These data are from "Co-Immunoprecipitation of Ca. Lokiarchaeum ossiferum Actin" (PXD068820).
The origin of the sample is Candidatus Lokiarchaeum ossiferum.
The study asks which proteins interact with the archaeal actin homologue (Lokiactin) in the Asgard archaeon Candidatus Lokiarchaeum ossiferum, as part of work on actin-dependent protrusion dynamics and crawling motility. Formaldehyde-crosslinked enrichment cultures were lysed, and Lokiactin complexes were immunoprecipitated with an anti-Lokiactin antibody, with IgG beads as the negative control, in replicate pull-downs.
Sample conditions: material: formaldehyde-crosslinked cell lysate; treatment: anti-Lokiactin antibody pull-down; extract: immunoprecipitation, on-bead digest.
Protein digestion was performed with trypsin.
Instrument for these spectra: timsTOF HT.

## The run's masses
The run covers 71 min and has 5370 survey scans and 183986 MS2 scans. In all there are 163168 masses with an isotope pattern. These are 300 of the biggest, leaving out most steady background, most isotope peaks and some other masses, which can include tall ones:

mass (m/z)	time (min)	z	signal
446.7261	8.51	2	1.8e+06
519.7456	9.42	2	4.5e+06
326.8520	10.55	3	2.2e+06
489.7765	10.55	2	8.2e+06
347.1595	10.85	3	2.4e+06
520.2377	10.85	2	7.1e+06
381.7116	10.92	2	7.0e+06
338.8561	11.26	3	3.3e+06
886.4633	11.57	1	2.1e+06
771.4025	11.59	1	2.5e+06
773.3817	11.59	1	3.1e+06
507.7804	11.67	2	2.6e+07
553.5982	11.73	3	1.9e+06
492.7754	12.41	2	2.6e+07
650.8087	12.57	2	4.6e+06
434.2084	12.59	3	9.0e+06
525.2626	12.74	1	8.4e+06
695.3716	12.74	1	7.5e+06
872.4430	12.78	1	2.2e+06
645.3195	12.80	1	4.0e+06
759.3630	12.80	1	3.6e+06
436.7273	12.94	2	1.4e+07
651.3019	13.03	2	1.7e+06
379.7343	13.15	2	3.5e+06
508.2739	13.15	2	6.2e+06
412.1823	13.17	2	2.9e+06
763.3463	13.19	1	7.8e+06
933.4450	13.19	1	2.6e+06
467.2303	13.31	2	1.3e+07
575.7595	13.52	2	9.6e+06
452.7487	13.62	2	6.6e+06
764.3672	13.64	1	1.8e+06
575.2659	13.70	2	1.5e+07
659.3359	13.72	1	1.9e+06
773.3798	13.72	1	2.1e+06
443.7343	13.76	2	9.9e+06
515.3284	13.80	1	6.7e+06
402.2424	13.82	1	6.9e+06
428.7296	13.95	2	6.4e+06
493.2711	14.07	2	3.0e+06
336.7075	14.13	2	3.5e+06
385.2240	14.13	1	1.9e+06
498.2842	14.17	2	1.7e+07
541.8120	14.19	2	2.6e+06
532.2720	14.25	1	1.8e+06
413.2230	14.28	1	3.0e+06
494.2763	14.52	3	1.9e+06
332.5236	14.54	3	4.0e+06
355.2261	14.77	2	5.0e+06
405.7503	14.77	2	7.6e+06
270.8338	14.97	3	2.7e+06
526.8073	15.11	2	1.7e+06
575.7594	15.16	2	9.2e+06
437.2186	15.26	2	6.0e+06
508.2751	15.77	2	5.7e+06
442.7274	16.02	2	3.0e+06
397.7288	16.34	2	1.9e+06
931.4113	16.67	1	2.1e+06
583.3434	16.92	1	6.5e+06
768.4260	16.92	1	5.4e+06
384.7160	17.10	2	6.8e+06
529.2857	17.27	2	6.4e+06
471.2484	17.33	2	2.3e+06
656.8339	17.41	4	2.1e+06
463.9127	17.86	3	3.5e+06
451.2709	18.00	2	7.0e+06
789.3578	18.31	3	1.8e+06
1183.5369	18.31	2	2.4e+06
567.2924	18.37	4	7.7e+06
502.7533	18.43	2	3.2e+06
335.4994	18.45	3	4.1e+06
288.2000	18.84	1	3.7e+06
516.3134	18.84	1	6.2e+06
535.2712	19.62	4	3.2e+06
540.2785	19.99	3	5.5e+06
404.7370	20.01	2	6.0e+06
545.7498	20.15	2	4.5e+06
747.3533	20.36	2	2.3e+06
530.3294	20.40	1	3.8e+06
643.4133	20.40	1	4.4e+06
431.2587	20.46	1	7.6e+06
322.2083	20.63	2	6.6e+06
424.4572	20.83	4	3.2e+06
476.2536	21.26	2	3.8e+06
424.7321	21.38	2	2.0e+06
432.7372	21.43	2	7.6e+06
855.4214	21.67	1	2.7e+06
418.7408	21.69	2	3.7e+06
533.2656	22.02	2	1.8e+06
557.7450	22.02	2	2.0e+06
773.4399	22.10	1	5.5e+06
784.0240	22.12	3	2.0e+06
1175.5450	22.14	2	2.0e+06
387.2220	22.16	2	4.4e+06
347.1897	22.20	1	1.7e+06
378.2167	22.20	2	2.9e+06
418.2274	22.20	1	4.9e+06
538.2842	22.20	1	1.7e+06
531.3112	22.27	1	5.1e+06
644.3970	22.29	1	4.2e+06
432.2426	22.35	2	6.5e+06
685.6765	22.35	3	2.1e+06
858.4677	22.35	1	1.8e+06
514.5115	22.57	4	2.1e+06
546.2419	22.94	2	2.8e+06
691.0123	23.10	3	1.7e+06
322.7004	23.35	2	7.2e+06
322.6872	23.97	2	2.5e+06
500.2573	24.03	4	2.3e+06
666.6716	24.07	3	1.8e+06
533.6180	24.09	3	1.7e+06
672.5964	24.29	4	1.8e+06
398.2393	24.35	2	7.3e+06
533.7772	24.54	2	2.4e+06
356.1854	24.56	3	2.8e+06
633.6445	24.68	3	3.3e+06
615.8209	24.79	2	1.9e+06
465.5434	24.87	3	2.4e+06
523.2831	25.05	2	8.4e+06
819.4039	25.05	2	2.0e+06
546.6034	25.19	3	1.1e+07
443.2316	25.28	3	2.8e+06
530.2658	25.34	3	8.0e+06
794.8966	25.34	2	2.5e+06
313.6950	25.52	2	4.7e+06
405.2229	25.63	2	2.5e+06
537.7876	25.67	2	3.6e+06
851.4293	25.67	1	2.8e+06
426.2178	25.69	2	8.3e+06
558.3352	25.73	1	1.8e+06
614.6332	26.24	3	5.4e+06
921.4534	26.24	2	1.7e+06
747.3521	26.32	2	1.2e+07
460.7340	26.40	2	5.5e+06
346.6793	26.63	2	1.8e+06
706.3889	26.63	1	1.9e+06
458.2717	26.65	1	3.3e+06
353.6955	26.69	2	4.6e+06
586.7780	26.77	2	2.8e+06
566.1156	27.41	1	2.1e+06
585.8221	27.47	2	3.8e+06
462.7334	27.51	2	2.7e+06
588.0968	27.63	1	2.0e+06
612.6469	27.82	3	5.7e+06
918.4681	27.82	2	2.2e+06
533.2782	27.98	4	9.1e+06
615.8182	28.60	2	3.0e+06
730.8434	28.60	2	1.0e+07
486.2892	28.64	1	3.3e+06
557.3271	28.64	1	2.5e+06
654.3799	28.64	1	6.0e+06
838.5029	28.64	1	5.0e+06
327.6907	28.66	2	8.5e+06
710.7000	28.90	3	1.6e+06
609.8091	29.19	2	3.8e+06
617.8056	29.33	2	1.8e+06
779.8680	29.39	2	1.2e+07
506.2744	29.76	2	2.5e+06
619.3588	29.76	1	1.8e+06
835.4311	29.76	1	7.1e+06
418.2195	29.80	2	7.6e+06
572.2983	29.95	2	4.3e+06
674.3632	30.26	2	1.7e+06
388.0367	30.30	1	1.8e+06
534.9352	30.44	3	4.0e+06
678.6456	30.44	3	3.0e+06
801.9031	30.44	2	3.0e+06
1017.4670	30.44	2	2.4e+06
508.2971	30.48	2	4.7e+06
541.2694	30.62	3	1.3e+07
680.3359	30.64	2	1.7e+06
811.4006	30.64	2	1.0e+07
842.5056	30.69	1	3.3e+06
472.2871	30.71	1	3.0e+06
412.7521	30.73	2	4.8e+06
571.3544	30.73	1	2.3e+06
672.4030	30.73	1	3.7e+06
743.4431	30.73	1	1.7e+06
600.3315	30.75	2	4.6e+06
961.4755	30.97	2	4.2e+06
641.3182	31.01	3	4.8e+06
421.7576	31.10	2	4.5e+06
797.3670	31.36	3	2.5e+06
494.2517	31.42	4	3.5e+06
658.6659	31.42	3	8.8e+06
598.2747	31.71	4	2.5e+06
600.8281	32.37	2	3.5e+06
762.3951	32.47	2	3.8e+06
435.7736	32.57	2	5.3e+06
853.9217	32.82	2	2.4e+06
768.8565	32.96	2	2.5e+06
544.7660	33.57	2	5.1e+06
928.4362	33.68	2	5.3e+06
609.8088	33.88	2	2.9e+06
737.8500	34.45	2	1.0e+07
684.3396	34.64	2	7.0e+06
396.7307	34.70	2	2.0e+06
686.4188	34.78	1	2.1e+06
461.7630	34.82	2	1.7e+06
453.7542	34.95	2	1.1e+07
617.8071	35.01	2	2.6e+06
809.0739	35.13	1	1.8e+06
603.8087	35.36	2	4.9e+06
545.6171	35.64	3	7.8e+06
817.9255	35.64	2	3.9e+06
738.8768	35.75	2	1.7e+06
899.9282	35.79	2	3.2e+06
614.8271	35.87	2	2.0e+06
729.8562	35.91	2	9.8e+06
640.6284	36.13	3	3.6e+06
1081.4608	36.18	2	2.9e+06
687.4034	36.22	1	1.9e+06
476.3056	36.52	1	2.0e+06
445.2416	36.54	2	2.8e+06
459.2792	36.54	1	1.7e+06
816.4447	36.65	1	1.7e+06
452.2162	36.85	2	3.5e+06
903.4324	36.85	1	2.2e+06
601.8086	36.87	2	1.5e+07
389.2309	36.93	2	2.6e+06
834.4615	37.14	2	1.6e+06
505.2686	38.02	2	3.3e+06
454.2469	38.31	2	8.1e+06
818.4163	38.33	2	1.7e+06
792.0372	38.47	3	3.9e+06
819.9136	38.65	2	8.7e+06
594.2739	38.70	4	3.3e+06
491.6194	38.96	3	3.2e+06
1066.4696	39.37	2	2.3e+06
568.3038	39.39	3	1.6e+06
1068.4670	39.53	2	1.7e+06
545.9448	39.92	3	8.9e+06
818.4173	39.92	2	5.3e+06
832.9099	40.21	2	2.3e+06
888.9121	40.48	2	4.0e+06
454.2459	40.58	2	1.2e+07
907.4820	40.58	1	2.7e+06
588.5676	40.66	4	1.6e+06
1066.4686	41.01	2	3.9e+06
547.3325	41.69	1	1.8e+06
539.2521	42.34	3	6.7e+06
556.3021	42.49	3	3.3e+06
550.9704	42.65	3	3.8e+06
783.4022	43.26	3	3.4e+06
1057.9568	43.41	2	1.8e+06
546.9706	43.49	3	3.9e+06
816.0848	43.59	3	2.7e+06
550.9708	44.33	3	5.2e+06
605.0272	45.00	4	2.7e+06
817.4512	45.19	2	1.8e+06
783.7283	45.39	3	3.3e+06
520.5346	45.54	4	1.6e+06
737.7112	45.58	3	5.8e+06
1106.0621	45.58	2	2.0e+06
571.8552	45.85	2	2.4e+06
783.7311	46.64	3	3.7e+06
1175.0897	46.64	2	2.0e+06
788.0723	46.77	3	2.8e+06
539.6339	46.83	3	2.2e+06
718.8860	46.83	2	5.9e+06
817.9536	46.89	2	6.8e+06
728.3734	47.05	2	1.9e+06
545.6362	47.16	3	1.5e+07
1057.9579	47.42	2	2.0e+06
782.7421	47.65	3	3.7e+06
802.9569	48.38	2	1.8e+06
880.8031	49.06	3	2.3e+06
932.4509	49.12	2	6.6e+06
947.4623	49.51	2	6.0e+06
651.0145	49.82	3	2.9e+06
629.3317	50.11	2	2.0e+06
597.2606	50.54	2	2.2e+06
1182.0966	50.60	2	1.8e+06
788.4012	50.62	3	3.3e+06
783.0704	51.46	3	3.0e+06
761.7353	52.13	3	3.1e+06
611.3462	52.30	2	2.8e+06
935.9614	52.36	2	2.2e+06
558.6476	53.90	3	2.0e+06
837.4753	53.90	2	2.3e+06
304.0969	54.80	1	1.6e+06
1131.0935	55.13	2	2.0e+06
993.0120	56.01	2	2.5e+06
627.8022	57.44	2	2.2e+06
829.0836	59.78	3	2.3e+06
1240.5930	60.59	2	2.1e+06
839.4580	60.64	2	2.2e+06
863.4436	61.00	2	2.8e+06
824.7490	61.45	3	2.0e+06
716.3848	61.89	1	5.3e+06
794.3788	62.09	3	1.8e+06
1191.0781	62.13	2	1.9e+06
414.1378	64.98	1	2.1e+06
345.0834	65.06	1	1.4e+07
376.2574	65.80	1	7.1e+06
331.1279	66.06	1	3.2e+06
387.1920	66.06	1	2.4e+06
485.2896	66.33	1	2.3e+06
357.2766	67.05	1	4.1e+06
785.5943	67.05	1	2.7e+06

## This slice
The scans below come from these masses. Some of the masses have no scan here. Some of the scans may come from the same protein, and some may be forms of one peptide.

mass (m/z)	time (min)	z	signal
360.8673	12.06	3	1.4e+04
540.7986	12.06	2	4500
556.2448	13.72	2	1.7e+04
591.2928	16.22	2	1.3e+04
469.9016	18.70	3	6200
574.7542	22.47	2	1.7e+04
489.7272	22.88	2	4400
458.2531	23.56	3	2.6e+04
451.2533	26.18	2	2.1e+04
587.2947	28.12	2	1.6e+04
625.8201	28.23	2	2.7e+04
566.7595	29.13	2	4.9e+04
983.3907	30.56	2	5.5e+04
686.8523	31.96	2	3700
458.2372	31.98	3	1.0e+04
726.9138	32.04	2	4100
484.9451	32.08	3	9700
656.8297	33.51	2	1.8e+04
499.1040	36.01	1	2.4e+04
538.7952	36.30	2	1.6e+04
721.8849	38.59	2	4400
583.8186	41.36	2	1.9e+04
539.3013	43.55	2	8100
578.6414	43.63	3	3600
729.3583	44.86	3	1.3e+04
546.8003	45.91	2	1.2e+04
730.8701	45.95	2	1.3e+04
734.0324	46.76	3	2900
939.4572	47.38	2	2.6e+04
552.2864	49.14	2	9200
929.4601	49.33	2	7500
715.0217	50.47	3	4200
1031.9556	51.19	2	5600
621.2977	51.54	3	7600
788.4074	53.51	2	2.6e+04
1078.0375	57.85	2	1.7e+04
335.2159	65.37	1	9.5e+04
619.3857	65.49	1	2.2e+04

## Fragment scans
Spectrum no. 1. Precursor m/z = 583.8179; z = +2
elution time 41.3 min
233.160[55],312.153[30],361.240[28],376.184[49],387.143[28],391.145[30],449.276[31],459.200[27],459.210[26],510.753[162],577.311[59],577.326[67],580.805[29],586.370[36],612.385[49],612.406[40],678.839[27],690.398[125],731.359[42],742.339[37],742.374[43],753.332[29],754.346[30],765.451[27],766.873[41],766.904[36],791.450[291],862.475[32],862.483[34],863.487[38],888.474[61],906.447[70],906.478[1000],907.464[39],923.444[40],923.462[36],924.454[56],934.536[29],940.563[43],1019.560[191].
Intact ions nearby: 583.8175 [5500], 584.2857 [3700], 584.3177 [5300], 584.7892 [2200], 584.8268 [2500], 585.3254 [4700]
Peptide candidates:
1. FIDTIESTIK (prob. 99%)
Peak identities: 361.240: y3; 577.326: y5; 690.398: y6; 791.450: y7; 906.478: y8; 1019.560: y9; 376.184: b3; 888.474: y8-H2O; 459.210: internal DTIE

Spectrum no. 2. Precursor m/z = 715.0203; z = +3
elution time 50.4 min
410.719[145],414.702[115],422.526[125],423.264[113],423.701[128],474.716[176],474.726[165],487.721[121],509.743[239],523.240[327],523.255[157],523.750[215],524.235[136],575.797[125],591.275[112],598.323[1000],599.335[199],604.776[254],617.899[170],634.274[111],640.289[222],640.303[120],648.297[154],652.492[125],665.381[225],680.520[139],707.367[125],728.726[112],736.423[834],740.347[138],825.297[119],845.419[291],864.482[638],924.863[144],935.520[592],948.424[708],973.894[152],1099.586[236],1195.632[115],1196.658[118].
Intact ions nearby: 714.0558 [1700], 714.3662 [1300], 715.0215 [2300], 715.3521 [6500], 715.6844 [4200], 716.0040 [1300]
Peptide candidates:
1. ADRIPYECPYAQAIEIYK (prob. 90%)
Peak identities: 423.264: y3; 665.381: y5; 736.423: y6; 864.482: y7; 935.520: y8; 1195.632: y10; 598.323: y10 2+; 845.419: b7; 948.424: b8; 474.716: b8 2+; 523.240: b9 2+; 604.776: b10 2+; 640.289: b11 2+; 414.702: b7-NH3 2+

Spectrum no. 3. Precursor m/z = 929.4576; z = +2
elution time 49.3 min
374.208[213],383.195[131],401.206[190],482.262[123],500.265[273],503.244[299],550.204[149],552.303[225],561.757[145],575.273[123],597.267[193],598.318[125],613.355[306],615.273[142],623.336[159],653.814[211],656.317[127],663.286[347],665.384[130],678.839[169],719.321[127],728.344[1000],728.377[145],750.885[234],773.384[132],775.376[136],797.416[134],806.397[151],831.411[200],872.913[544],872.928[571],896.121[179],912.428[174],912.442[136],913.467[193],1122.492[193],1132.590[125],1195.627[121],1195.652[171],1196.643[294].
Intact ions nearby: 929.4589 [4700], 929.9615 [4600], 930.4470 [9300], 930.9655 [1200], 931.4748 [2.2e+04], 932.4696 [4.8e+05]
Compared with scan 2, this peptide measures about 285.14 Da lighter. Recurring here: that scan's y5, y10 and y10 2+. Moved by the same mass: that scan's b8 to 663.286 (b5 here).
Peptide candidates:
1. IPYEC(+57.02)PYAQAIEIYK (prob. 99%)
Peak identities: 552.303: y4; 665.384: y5; 1195.627: y10; 598.318: y10 2+; 872.913: y14 2+; 374.208: b3; 503.244: b4; 663.286: b5; 1122.492: b9

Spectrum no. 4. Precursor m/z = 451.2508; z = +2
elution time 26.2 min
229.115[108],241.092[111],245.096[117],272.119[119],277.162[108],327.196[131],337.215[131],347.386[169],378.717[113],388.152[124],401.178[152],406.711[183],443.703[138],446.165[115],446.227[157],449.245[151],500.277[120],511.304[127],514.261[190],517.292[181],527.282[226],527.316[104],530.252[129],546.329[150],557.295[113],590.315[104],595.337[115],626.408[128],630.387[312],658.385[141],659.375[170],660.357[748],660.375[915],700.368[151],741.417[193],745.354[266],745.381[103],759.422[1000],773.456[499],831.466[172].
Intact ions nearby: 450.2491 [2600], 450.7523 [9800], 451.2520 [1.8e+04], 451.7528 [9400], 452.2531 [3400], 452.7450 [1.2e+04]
Peptide candidates:
1. AAELQIEK (prob. 90%)
Peak identities: 517.292: y4; 630.387: y5; 759.422: y6; 272.119: b3; 500.277: y4-NH3; 741.417: y6-H2O

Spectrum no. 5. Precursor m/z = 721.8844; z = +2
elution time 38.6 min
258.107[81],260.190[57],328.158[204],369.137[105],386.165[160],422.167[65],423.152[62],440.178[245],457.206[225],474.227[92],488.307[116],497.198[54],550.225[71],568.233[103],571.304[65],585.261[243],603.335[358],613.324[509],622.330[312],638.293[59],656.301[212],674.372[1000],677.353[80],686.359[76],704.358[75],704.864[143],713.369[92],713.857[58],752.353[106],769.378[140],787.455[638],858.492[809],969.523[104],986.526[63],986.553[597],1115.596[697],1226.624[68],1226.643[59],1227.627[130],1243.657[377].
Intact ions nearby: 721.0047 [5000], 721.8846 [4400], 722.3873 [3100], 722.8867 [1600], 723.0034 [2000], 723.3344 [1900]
Peptide candidates:
1. AQQEQAIADEVLK (prob. 99%)
Peak identities: 488.307: y4; 603.335: y5; 674.372: y6; 787.455: y7; 858.492: y8; 986.553: y9; 1115.596: y10; 1243.657: y11; 622.330: y11 2+; 686.359: y12 2+; 328.158: b3; 457.206: b4; 585.261: b5; 656.301: b6; 769.378: b7; 969.523: y9-NH3; 1226.624: y11-NH3; 613.324: y11-H2O 2+; 677.353: y12-H2O 2+; 440.178: b4-NH3; 568.233: b5-NH3; 638.293: b6-H2O; 752.353: b7-NH3; 713.369: p-NH3 2+; 258.107: internal QE; 386.165: internal QQE

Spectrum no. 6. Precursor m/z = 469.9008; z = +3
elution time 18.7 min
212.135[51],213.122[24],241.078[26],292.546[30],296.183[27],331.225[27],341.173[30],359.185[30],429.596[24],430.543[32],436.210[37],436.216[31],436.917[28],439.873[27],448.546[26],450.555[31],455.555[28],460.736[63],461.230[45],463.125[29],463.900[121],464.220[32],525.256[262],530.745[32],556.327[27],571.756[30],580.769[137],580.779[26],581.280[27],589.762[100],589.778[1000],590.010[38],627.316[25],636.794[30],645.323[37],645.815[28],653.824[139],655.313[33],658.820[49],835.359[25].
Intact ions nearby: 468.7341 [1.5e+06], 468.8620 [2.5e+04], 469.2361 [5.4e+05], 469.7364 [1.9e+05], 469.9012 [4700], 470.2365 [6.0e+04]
Peptide candidates:
1. TKEESEMLERR (prob. 99%)
Peak identities: 331.225: y2; 460.736: y7 2+; 525.256: y8 2+; 589.778: y9 2+; 653.824: y10 2+; 436.216: y10 3+; 835.359: b7; 556.327: y4-NH3; 580.769: y9-H2O 2+; 645.323: y10-NH3 2+; 213.122: b2-NH3; 463.900: p-H2O 3+; 464.220: p-NH3 3+

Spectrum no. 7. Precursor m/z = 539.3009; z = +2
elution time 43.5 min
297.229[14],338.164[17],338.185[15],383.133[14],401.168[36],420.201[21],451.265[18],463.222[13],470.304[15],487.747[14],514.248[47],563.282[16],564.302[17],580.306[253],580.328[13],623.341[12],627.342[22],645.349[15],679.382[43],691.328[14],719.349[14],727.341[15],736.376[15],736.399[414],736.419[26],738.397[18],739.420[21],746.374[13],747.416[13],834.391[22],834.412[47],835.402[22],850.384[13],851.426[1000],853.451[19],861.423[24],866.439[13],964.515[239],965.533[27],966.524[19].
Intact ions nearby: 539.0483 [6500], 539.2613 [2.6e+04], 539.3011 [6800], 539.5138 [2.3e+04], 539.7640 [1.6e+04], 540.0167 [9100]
Peptide candidates:
1. LLDGVELYR (prob. 99%)
Peak identities: 338.185: y2; 451.265: y3; 580.306: y4; 679.382: y5; 736.399: y6; 851.426: y7; 964.515: y8; 627.342: b6; 563.282: y4-NH3; 834.391: y7-NH3; 401.168: internal DGVE

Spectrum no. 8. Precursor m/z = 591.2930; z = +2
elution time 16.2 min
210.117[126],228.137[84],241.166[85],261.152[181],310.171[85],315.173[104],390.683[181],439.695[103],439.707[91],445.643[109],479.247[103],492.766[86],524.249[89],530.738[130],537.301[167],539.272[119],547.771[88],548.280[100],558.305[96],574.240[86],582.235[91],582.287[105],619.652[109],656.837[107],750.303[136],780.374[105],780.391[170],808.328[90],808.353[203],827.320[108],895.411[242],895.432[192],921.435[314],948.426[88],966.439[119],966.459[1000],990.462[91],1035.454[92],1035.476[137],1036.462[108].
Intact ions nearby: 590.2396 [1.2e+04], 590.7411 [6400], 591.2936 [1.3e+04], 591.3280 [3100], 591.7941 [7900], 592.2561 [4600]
Peptide candidates:
1. SKADQDYINK (prob. 99%)
Peak identities: 261.152: y2; 537.301: y4; 780.391: y6; 895.411: y7; 966.459: y8; 547.771: y9 2+; 808.353: b7; 921.435: b8; 1035.476: b9; 439.695: y7-NH3 2+; 948.426: y8-H2O; 539.272: y9-NH3 2+; 582.287: p-H2O 2+

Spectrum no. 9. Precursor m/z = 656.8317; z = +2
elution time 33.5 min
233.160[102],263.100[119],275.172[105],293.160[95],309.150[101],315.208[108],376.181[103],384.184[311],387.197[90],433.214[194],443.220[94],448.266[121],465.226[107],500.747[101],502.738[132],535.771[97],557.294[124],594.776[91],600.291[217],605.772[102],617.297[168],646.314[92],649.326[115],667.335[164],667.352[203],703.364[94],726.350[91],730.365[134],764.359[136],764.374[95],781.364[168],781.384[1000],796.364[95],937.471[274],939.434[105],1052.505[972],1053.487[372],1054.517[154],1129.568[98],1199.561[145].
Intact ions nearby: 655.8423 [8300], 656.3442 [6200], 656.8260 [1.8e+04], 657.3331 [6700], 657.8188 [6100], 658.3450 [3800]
Peptide candidates:
1. LFDGVNTYQQK (prob. 99%)
Peak identities: 275.172: y2; 667.335: y5; 781.384: y6; 937.471: y8; 1052.505: y9; 1199.561: y10; 600.291: y10 2+; 376.181: b3; 433.214: b4; 646.314: b6; 649.326: y5-H2O; 764.359: y6-NH3; 233.160: a2; 263.100: internal FD

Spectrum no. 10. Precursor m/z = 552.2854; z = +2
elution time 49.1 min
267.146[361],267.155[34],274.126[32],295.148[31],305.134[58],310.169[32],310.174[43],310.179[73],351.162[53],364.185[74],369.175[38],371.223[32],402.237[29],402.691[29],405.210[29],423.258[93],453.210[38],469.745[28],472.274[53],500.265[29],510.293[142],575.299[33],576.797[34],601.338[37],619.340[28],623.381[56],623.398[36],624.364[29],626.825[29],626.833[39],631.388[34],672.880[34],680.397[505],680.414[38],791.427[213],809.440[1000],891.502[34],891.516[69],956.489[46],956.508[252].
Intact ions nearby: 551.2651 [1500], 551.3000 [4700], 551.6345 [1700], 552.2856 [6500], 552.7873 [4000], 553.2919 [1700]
Peptide candidates:
1. FFEGISLYK (prob. 90%)
Peak identities: 310.174: y2; 423.258: y3; 510.293: y4; 623.381: y5; 680.397: y6; 809.440: y7; 956.508: y8; 295.148: b2; 791.427: y7-H2O; 469.745: y8-H2O 2+; 267.146: a2; 364.185: internal SLY

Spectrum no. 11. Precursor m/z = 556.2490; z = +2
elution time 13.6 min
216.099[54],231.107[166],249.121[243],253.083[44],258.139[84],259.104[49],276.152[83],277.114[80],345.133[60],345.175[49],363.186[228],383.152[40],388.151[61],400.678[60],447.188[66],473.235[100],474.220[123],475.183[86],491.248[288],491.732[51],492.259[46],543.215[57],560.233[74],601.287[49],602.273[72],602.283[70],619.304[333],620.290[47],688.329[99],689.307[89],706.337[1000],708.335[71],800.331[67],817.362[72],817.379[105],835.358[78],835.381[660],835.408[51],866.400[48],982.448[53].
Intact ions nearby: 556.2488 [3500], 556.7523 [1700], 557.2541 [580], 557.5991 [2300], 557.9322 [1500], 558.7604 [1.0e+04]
Peptide candidates:
1. EFESQQSEK (prob. 99%)
Peak identities: 276.152: y2; 363.186: y3; 491.248: y4; 619.304: y5; 706.337: y6; 835.381: y7; 982.448: y8; 491.732: y8 2+; 277.114: b2; 345.175: y3-H2O; 473.235: y4-H2O; 474.220: y4-NH3; 601.287: y5-H2O; 602.283: y5-NH3; 688.329: y6-H2O; 689.307: y6-NH3; 817.362: y7-H2O; 259.104: b2-H2O; 388.151: b3-H2O; 475.183: b4-H2O; 249.121: a2; 216.099: internal SQ

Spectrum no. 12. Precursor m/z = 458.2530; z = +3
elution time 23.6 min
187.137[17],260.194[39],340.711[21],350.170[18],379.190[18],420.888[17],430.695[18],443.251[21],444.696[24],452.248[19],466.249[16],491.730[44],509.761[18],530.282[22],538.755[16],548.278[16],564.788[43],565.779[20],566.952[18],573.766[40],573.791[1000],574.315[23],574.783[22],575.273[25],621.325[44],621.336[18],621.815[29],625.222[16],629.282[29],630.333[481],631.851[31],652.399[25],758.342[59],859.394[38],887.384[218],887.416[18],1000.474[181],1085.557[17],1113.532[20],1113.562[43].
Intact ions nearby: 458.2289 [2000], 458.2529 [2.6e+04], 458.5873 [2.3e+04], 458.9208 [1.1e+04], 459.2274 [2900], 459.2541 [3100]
Peptide candidates:
1. LLSQRQEEELK (prob. 99%)
Peak identities: 260.194: y2; 466.249: y7 2+; 530.282: y8 2+; 573.791: y9 2+; 630.333: y10 2+; 1113.562: b9; 758.342: y6-NH3; 379.190: y6-H2O 2+; 564.788: y9-H2O 2+; 621.325: y10-H2O 2+; 621.815: y10-NH3 2+; 548.278: b9-H2O 2+; 1085.557: a9; 452.248: p-H2O 3+

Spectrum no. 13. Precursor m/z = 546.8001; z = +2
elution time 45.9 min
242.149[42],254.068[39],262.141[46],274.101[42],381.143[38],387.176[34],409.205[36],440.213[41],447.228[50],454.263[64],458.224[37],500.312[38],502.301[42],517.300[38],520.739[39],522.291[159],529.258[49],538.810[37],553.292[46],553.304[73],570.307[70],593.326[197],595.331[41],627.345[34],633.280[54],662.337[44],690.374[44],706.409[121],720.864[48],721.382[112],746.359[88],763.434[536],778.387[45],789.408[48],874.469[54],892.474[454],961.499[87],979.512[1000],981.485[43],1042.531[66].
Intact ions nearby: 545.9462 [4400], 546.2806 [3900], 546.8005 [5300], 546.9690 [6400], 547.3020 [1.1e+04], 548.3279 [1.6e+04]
Peptide candidates:
1. ISEGLALFDK (prob. 99%)
Peak identities: 262.141: y2; 409.205: y3; 522.291: y4; 593.326: y5; 706.409: y6; 763.434: y7; 892.474: y8; 979.512: y9; 874.469: y8-H2O; 961.499: y9-H2O; 553.304: b6-H2O; 242.149: internal GLA; 274.101: internal SEG

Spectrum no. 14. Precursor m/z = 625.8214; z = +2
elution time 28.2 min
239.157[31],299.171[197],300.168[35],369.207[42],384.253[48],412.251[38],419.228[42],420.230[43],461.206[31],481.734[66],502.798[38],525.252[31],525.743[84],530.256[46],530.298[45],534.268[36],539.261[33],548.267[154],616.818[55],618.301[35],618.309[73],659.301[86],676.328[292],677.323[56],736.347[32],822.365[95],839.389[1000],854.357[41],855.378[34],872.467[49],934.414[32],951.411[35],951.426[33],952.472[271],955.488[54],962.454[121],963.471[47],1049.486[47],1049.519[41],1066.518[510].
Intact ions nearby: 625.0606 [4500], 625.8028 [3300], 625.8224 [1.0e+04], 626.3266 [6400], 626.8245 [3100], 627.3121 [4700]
Peptide candidates:
1. AINIYQENASK (prob. 99%)
Peak identities: 419.228: y4; 548.267: y5; 676.328: y6; 839.389: y7; 952.472: y8; 1066.518: y9; 299.171: b3; 412.251: b4; 530.256: y5-H2O; 659.301: y6-NH3; 822.365: y7-NH3; 1049.486: y9-NH3; 525.252: y9-NH3 2+; 616.818: p-H2O 2+

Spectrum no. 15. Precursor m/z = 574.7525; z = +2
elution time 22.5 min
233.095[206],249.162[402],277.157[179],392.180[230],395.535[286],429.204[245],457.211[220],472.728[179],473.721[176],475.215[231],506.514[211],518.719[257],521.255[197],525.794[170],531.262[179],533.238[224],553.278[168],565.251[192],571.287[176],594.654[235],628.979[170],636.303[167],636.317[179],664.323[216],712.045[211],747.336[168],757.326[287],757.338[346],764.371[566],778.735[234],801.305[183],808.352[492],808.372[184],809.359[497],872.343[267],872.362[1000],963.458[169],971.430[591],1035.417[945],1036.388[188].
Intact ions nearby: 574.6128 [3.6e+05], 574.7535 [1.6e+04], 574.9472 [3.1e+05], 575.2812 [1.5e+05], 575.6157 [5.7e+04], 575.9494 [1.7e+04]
Peptide candidates:
1. LYDGM(+15.99)NTYR (prob. 98%)
Peak identities: 553.278: y4; 757.326: y6; 872.362: y7; 1035.417: y8; 277.157: b2; 392.180: b3; 747.336: b7-CH4SO; 249.162: a2

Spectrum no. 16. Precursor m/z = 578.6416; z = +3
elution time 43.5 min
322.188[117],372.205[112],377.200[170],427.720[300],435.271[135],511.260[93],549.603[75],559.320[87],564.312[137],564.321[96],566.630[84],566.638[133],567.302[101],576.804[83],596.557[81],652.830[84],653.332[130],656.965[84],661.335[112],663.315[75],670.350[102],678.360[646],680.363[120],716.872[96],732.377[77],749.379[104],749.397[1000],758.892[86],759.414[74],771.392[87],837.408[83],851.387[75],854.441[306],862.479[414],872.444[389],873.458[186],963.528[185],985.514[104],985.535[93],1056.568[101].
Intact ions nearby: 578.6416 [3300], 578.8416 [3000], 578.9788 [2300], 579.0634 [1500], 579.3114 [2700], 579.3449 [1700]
Peptide candidates:
1. AKLDNQTTIANEIFR (prob. 99%)
Peak identities: 322.188: y2; 435.271: y3; 564.312: y4; 678.360: y5; 749.397: y6; 862.479: y7; 963.528: y8; 670.350: b6; 771.392: b7; 872.444: b8; 985.535: b9; 1056.568: b10; 661.335: y5-NH3; 732.377: y6-NH3; 758.892: y13-H2O 2+; 653.332: b6-NH3; 377.200: b7-H2O 2+; 854.441: b8-H2O; 427.720: b8-H2O 2+; 576.804: b11-H2O 2+

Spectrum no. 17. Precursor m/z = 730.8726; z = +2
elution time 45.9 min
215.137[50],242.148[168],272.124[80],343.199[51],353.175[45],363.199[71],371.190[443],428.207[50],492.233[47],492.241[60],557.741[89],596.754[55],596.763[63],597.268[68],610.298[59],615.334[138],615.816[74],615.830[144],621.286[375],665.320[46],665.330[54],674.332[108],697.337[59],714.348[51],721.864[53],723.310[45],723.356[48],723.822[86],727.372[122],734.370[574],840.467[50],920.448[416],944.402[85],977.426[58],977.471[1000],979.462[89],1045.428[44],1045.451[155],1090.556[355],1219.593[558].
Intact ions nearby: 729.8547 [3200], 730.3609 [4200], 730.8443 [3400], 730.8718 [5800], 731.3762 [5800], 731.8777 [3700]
Peptide candidates:
1. LQEIGWIEESTR (prob. 99%)
Peak identities: 363.199: y3; 492.241: y4; 621.286: y5; 734.370: y6; 920.448: y7; 977.471: y8; 1090.556: y9; 1219.593: y10; 610.298: y10 2+; 674.332: y11 2+; 242.148: b2; 371.190: b3; 727.372: b6; 840.467: b7; 665.330: y11-H2O 2+; 343.199: a3; 721.864: p-H2O 2+

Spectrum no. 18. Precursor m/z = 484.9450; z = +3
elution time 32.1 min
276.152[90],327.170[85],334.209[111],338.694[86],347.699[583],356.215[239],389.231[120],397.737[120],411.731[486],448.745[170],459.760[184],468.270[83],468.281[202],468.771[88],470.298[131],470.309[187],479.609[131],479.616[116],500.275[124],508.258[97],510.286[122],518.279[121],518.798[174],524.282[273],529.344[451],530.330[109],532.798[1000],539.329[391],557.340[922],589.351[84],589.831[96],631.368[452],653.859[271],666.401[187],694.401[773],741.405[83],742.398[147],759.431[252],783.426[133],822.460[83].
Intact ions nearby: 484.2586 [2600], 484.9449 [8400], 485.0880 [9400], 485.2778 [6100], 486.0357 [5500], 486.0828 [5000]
Peptide candidates:
1. RSLLSHQLELEK (prob. 99%)
Peak identities: 276.152: y2; 518.279: y4; 631.368: y5; 759.431: y6; 448.745: y7 2+; 470.309: b4; 557.340: b5; 694.401: b6; 347.699: b6 2+; 822.460: b7; 411.731: b7 2+; 468.270: b8 2+; 532.798: b9 2+; 653.859: b11 2+; 500.275: y4-H2O; 741.405: y6-H2O; 742.398: y6-NH3; 539.329: b5-H2O; 338.694: b6-H2O 2+; 459.760: b8-NH3 2+; 524.282: b9-NH3 2+; 529.344: a5; 666.401: a6; 356.215: internal LEL; 468.771: b8 2+ isotope

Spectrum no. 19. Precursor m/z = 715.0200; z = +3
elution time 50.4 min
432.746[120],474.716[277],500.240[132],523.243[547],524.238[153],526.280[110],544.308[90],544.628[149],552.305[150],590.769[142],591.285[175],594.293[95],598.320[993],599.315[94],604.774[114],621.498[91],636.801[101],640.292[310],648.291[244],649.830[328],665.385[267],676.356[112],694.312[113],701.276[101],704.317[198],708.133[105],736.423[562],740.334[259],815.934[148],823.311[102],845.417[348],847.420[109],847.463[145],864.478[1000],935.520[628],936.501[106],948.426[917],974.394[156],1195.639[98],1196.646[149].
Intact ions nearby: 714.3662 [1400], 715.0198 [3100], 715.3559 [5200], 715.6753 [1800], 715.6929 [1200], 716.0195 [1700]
Same precursor as scan 2 and at about the same time. The peaks in common include scan 2's b10 2+, b11 2+, y5, y6, y7, y8, y10 and y10 2+.
Peptide candidates:
1. ADRIPYECPYAQAIEIYK (prob. 90%)
Peak identities: 552.305: y4; 665.385: y5; 736.423: y6; 864.478: y7; 432.746: y7 2+; 935.520: y8; 1195.639: y10; 598.320: y10 2+; 649.830: y11 2+; 845.417: b7; 948.426: b8; 474.716: b8 2+; 523.243: b9 2+; 604.774: b10 2+; 640.292: b11 2+; 704.317: b12 2+; 847.463: y7-NH3

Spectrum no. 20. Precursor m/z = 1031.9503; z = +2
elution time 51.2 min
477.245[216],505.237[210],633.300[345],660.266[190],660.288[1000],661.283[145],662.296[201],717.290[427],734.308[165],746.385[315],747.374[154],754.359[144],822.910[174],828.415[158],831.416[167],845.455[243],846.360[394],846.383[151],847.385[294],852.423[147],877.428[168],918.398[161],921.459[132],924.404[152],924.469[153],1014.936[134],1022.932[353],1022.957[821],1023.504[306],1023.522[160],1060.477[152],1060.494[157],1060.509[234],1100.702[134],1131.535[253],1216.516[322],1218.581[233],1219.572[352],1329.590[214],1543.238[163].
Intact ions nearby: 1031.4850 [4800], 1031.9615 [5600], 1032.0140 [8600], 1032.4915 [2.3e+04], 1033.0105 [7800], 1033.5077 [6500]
Peptide candidates:
1. QSFENQLSDEMYDEISK (prob. 90%)
Peak identities: 754.359: y6; 1216.516: y10; 1329.590: y11; 924.404: y15 2+; 734.308: b6; 847.385: b7; 717.290: b6-NH3; 1022.932: p-H2O 2+

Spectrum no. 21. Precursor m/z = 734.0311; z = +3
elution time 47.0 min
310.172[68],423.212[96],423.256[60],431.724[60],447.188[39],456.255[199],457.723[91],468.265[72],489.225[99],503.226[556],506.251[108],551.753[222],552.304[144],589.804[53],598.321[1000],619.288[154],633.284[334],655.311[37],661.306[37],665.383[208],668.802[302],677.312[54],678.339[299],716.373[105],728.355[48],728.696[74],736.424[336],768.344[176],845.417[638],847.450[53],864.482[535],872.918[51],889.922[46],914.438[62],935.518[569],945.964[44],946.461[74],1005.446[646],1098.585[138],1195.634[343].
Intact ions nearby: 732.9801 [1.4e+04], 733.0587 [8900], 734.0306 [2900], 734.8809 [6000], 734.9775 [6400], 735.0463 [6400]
Against scan 2, this peptide measures about 57.03 Da heavier. The peaks in common include scan 2's b7, y3, y5, y6, y7, y8, y10 and y10 2+. Moved by the same mass, divided by the ion's charge: that scan's b8 to 1005.446, b8 2+ to 503.226, b9 2+ to 551.753, b10 2+ to 633.284, b11 2+ to 668.802.
Peptide candidates:
1. ADRIPYEC(+57.02)PYAQAIEIYK (prob. 99%)
Peak identities: 310.172: y2; 423.256: y3; 552.304: y4; 665.383: y5; 736.424: y6; 864.482: y7; 935.518: y8; 468.265: y8 2+; 1098.585: y9; 1195.634: y10; 598.321: y10 2+; 678.339: y11 2+; 872.918: y14 2+; 456.255: b4; 716.373: b6; 845.417: b7; 423.212: b7 2+; 1005.446: b8; 503.226: b8 2+; 551.753: b9 2+; 633.284: b10 2+; 668.802: b11 2+; 768.344: b13 2+; 945.964: b16 2+; 847.450: y7-NH3; 589.804: y10-NH3 2+; 728.355: p-NH3 3+; 728.696: p-NH3 3+ isotope; 946.461: b16 2+ isotope

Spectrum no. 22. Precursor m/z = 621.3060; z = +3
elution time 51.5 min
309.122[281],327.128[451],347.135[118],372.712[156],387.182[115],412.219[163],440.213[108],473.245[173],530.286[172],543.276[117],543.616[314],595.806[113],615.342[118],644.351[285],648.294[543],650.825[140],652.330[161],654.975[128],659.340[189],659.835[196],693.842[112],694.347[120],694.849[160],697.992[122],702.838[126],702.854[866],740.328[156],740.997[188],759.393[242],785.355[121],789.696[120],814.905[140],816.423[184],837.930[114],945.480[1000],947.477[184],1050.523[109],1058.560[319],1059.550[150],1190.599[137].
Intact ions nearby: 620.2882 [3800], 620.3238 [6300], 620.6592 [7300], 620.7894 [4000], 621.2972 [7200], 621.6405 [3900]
Peptide candidates:
1. ESQISQMISDVHFNVK (prob. 90%)
Peak identities: 644.351: y5; 945.480: y8; 473.245: y8 2+; 1058.560: y9; 659.340: y11 2+; 702.854: y12 2+; 759.393: y13 2+; 650.825: y11-NH3 2+; 693.842: y12-H2O 2+; 694.347: y12-NH3 2+; 814.905: y14-NH3 2+; 327.128: b3-H2O; 440.213: b4-H2O; 694.849: y12-NH3 2+ isotope

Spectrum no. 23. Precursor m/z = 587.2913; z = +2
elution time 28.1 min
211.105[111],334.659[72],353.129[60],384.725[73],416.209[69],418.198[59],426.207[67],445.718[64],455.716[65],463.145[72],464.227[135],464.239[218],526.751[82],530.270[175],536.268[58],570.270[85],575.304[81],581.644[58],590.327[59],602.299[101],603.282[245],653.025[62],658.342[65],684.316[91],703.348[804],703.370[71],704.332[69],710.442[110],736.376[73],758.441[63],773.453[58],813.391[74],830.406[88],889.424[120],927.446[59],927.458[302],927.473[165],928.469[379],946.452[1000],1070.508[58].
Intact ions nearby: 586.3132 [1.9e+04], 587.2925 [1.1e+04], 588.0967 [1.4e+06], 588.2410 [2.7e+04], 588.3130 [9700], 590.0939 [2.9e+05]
Peptide candidates:
1. NLGWTNQANR (prob. 99%)
Peak identities: 602.299: y5; 703.348: y6; 889.424: y7; 946.452: y8; 530.270: y9 2+; 211.105: b2-NH3

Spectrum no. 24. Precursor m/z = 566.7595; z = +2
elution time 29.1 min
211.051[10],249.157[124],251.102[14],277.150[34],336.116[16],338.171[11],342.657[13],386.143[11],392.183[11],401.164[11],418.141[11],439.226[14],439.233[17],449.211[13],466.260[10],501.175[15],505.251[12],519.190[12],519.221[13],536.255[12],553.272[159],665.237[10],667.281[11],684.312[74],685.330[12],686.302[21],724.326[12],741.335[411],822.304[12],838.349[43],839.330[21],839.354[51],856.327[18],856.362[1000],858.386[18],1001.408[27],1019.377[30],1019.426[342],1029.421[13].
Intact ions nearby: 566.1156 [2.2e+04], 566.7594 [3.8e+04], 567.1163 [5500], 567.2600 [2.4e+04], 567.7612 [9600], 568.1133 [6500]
Relative to scan 15, the neutral mass is about 15.99 Da lighter. Shared peaks include scan 15's b2, b3 and y4. Shifted by that mass: that scan's y6 to 741.335, y7 to 856.362, y8 to 1019.426.
Peptide candidates:
1. LYDGMNTYR (prob. 99%)
Peak identities: 439.233: y3; 553.272: y4; 684.312: y5; 342.657: y5 2+; 741.335: y6; 856.362: y7; 1019.426: y8; 277.150: b2; 392.183: b3; 449.211: b4; 536.255: y4-NH3; 667.281: y5-NH3; 838.349: y7-H2O; 839.330: y7-NH3; 1001.408: y8-H2O; 249.157: a2; 418.141: internal DGMN

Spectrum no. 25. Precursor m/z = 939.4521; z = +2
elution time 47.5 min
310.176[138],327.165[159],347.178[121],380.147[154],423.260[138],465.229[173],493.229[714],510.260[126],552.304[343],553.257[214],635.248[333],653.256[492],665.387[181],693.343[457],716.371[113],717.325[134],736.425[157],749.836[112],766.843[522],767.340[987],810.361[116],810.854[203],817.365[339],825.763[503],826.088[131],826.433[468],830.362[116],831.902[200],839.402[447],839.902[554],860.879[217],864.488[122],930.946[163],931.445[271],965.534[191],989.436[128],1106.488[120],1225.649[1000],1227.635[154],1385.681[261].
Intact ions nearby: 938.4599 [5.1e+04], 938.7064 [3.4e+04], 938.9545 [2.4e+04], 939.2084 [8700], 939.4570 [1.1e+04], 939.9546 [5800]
Peptide candidates:
1. ISYEC(+57.02)PYTQAIEIYK (prob. 99%)
Peak identities: 310.176: y2; 423.260: y3; 552.304: y4; 665.387: y5; 736.425: y6; 864.488: y7; 965.534: y8; 1225.649: y10; 1385.681: y11; 693.343: y11 2+; 839.402: y13 2+; 493.229: b4; 653.256: b5; 635.248: b5-H2O; 930.946: p-NH3 2+; 380.147: internal SYE; 839.902: y13 2+ isotope; 931.445: p-NH3 2+ isotope

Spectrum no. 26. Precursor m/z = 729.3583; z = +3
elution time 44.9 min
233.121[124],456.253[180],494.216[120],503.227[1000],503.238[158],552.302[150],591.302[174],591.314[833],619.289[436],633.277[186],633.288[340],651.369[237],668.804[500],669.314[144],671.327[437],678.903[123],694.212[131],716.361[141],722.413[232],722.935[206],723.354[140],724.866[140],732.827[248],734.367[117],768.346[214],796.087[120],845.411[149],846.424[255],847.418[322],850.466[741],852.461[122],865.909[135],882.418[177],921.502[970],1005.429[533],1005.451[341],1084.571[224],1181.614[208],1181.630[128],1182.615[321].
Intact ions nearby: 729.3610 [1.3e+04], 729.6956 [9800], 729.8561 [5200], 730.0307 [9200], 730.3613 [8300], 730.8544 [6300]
Peptide candidates:
1. ADRIPYEC(+57.02)PYAQAVEIYK (prob. 99%)
Peak identities: 552.302: y4; 651.369: y5; 722.413: y6; 850.466: y7; 921.502: y8; 1084.571: y9; 1181.614: y10; 591.314: y10 2+; 671.327: y11 2+; 865.909: y14 2+; 456.253: b4; 716.361: b6; 845.411: b7; 1005.451: b8; 503.227: b8 2+; 633.288: b10 2+; 668.804: b11 2+; 732.827: b12 2+; 768.346: b13 2+; 882.418: b15 2+; 494.216: b8-H2O 2+; 723.354: p-H2O 3+

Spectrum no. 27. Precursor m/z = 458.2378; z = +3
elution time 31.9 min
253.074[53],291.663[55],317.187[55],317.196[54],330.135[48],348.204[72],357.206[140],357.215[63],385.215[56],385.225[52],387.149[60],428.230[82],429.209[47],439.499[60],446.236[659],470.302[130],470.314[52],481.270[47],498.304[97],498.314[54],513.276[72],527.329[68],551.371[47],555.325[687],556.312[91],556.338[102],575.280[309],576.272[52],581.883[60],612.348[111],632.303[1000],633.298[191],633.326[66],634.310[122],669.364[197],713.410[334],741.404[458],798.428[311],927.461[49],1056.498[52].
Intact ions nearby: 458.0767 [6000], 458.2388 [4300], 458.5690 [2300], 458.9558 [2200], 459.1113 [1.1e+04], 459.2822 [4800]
Peptide candidates:
1. LRDIGWGEEAAR (prob. 99%)
Peak identities: 317.196: y3; 446.236: y4; 575.280: y5; 632.303: y6; 385.215: b3; 498.304: b4; 555.325: b5; 741.404: b6; 798.428: b7; 927.461: b8; 1056.498: b9; 428.230: y4-H2O; 429.209: y4-NH3; 481.270: b4-NH3; 527.329: a5; 713.410: a6; 387.149: internal GEEA

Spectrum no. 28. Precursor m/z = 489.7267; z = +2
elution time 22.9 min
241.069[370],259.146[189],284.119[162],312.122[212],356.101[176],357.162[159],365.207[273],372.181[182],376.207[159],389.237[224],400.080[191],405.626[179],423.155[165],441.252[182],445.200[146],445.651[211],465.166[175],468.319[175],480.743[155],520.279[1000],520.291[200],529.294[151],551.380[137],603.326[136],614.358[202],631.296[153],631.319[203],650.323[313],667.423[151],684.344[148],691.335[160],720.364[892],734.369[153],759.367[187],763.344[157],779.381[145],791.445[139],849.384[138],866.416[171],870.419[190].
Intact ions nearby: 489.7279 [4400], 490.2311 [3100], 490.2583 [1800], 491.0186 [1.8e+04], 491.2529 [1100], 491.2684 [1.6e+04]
Peptide candidates:
1. EEAEMLEK (prob. 90%)
Peak identities: 389.237: y3; 520.279: y4; 720.364: y6; 631.319: y5-H2O; 312.122: b3-H2O

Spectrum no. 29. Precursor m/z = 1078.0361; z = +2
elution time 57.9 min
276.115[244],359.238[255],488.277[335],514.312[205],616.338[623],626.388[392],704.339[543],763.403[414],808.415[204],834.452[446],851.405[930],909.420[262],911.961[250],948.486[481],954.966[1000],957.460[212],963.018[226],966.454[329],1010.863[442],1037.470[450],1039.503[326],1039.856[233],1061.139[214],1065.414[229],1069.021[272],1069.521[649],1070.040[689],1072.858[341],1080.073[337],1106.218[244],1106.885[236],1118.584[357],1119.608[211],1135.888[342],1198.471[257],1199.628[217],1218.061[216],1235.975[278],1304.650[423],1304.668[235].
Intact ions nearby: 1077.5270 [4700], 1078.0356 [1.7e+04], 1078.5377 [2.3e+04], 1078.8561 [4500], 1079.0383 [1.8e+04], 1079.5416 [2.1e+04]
Peptide candidates:
1. FVSQNQFGEGLNAFQEALR (prob. 99%)
Peak identities: 359.238: y3; 488.277: y4; 616.338: y5; 763.403: y6; 834.452: y7; 948.486: y8; 1118.584: y10; 1304.668: y12; 954.966: y17 2+; 704.339: b6; 851.405: b7; 1037.470: b9; 1069.021: p-H2O 2+; 1069.521: p-NH3 2+

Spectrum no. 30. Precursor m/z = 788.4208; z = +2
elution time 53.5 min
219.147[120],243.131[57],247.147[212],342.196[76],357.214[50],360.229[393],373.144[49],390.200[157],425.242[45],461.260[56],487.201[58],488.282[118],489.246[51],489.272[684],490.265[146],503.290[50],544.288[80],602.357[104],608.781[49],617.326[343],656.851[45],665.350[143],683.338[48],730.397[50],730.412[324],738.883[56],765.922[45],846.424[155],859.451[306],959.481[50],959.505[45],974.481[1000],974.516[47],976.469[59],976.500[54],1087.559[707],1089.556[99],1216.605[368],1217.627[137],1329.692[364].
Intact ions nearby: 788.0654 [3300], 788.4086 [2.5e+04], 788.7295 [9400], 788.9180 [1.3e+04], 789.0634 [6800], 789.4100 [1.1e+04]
Peptide candidates:
1. VFLEIDEIENQVK (prob. 99%)
Peak identities: 488.282: y4; 617.326: y5; 730.412: y6; 859.451: y7; 974.481: y8; 1087.559: y9; 544.288: y9 2+; 1216.605: y10; 1329.692: y11; 665.350: y11 2+; 738.883: y12 2+; 247.147: b2; 360.229: b3; 489.272: b4; 602.357: b5; 846.424: b7; 959.505: b8; 357.214: y3-NH3; 219.147: a2; 390.200: internal FLE; 487.201: internal EIDE; 503.290: internal FLEI

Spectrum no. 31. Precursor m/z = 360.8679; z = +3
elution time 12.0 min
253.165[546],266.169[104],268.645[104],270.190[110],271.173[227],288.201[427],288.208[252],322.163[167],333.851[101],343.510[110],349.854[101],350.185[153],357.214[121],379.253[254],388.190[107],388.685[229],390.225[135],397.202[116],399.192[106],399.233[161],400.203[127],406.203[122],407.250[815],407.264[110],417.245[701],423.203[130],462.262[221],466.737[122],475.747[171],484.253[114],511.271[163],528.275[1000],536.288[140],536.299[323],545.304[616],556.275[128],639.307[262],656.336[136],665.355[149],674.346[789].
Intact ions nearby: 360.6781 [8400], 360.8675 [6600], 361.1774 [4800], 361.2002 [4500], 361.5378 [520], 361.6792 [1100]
Peptide candidates:
1. LRHEQELR (prob. 99%)
Peak identities: 288.201: y2; 417.245: y3; 545.304: y4; 674.346: y5; 406.203: y6 2+; 484.253: y7 2+; 270.190: b2; 407.250: b3; 536.299: b4; 397.202: b6 2+; 271.173: y2-NH3; 399.233: y3-H2O; 528.275: y4-NH3; 656.336: y5-H2O; 475.747: y7-NH3 2+; 253.165: b2-NH3; 390.225: b3-NH3; 388.190: b6-H2O 2+; 388.685: b6-NH3 2+; 379.253: a3

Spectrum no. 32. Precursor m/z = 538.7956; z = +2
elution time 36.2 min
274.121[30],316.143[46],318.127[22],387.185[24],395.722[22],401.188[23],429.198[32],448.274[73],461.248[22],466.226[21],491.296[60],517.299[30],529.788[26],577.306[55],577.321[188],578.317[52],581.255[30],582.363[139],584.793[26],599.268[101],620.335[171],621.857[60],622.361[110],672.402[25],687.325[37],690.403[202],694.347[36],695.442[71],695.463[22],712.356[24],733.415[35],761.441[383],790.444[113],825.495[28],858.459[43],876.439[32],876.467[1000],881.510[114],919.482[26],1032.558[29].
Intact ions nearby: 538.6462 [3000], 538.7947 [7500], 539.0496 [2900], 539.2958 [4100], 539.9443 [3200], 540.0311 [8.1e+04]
Peptide candidates:
1. SIDAIESTIK (prob. 99%)
Peak identities: 448.274: y4; 577.321: y5; 690.403: y6; 761.441: y7; 876.467: y8; 387.185: b4; 672.402: y6-H2O; 858.459: y8-H2O; 529.788: p-H2O 2+; 318.127: internal EST; 429.198: internal DAIE

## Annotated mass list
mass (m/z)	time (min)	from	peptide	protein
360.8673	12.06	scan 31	LRHEQELR	Tetratricopeptide repeat protein (A0ABY6HYW2)
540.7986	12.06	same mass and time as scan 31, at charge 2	LRHEQELR	Tetratricopeptide repeat protein (A0ABY6HYW2)
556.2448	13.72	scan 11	EFESQQSEK	Tetratricopeptide repeat protein (A0ABY6HYW2)
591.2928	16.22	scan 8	SKADQDYINK	Tetratricopeptide repeat protein (A0ABY6HYW2)
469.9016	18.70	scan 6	TKEESEMLERR	Tetratricopeptide repeat protein (A0ABY6HYW2)
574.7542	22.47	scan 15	LYDGM(+15.99)NTYR	Tetratricopeptide repeat protein (A0ABY6HYW2)
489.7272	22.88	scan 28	EEAEMLEK	Tetratricopeptide repeat protein (A0ABY6HYW2)
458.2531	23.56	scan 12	LLSQRQEEELK	Tetratricopeptide repeat protein (A0ABY6HYW2)
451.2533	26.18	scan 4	AAELQIEK	Tetratricopeptide repeat protein (A0ABY6HYW2)
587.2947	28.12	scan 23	NLGWTNQANR	Tetratricopeptide repeat protein (A0ABY6HYW2)
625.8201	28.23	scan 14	AINIYQENASK	Tetratricopeptide repeat protein (A0ABY6HYW2)
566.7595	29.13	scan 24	LYDGMNTYR	Tetratricopeptide repeat protein (A0ABY6HYW2)
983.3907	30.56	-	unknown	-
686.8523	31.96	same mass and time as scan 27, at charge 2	LRDIGWGEEAAR	Tetratricopeptide repeat protein (A0ABY6HYW2)
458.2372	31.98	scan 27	LRDIGWGEEAAR	Tetratricopeptide repeat protein (A0ABY6HYW2)
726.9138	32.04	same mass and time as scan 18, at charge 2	RSLLSHQLELEK	Tetratricopeptide repeat protein (A0ABY6HYW2)
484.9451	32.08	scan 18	RSLLSHQLELEK	Tetratricopeptide repeat protein (A0ABY6HYW2)
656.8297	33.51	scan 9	LFDGVNTYQQK	Tetratricopeptide repeat protein (A0ABY6HYW2)
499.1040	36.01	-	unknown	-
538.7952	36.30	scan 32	SIDAIESTIK	Tetratricopeptide repeat protein (A0ABY6HYW2)
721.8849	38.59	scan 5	AQQEQAIADEVLK	Tetratricopeptide repeat protein (A0ABY6HYW2)
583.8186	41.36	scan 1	FIDTIESTIK	Tetratricopeptide repeat protein (A0ABY6HYW2)
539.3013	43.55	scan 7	LLDGVELYR	Tetratricopeptide repeat protein (A0ABY6HYW2)
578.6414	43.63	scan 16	AKLDNQTTIANEIFR	Tetratricopeptide repeat protein (A0ABY6HYW2)
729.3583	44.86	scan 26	ADRIPYEC(+57.02)PYAQAVEIYK	Tetratricopeptide repeat protein (A0ABY6HYW2)
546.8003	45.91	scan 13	ISEGLALFDK	Tetratricopeptide repeat protein (A0ABY6HYW2)
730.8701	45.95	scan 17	LQEIGWIEESTR	Tetratricopeptide repeat protein (A0ABY6HYW2)
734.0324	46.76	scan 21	ADRIPYEC(+57.02)PYAQAIEIYK	Tetratricopeptide repeat protein (A0ABY6HYW2)
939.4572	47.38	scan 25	ISYEC(+57.02)PYTQAIEIYK	Tetratricopeptide repeat protein (A0ABY6HYW2)
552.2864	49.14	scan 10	FFEGISLYK	Tetratricopeptide repeat protein (A0ABY6HYW2)
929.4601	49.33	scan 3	IPYEC(+57.02)PYAQAIEIYK	Tetratricopeptide repeat protein (A0ABY6HYW2)
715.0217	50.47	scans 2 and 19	ADRIPYECPYAQAIEIYK	Tetratricopeptide repeat protein (A0ABY6HYW2)
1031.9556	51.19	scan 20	QSFENQLSDEMYDEISK	Tetratricopeptide repeat protein (A0ABY6HYW2)
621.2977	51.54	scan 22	ESQISQMISDVHFNVK	Tetratricopeptide repeat protein (A0ABY6HYW2)
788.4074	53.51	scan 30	VFLEIDEIENQVK	Tetratricopeptide repeat protein (A0ABY6HYW2)
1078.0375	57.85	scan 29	FVSQNQFGEGLNAFQEALR	Tetratricopeptide repeat protein (A0ABY6HYW2)
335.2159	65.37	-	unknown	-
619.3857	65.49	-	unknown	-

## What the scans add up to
- Scans 1, 2, 3, 4, 5, 6, 7, 8, 9, 10, 11, 12, 13, 14, 15, 16, 17, 18, 19, 20, 21, 22, 23, 24, 25, 26, 27, 28, 29, 30, 31 and 32: 29 peptides of Tetratricopeptide repeat protein (NEF87_004034, A0ABY6HYW2). These scans cover residues 24-33, 47-62, 115-123, 134-152, 230-246, 286-304, 324-333, 360-372, 388-405, 423-431, 453-460, 500-509, 515-532, 603-613, 1008-1017, 1153-1167, 1223-1234, 1239-1246, 1374-1388, 1427-1447, 1513-1525, 1543-1576, 1594-1604 and 1621-1628 of its 2274 residues.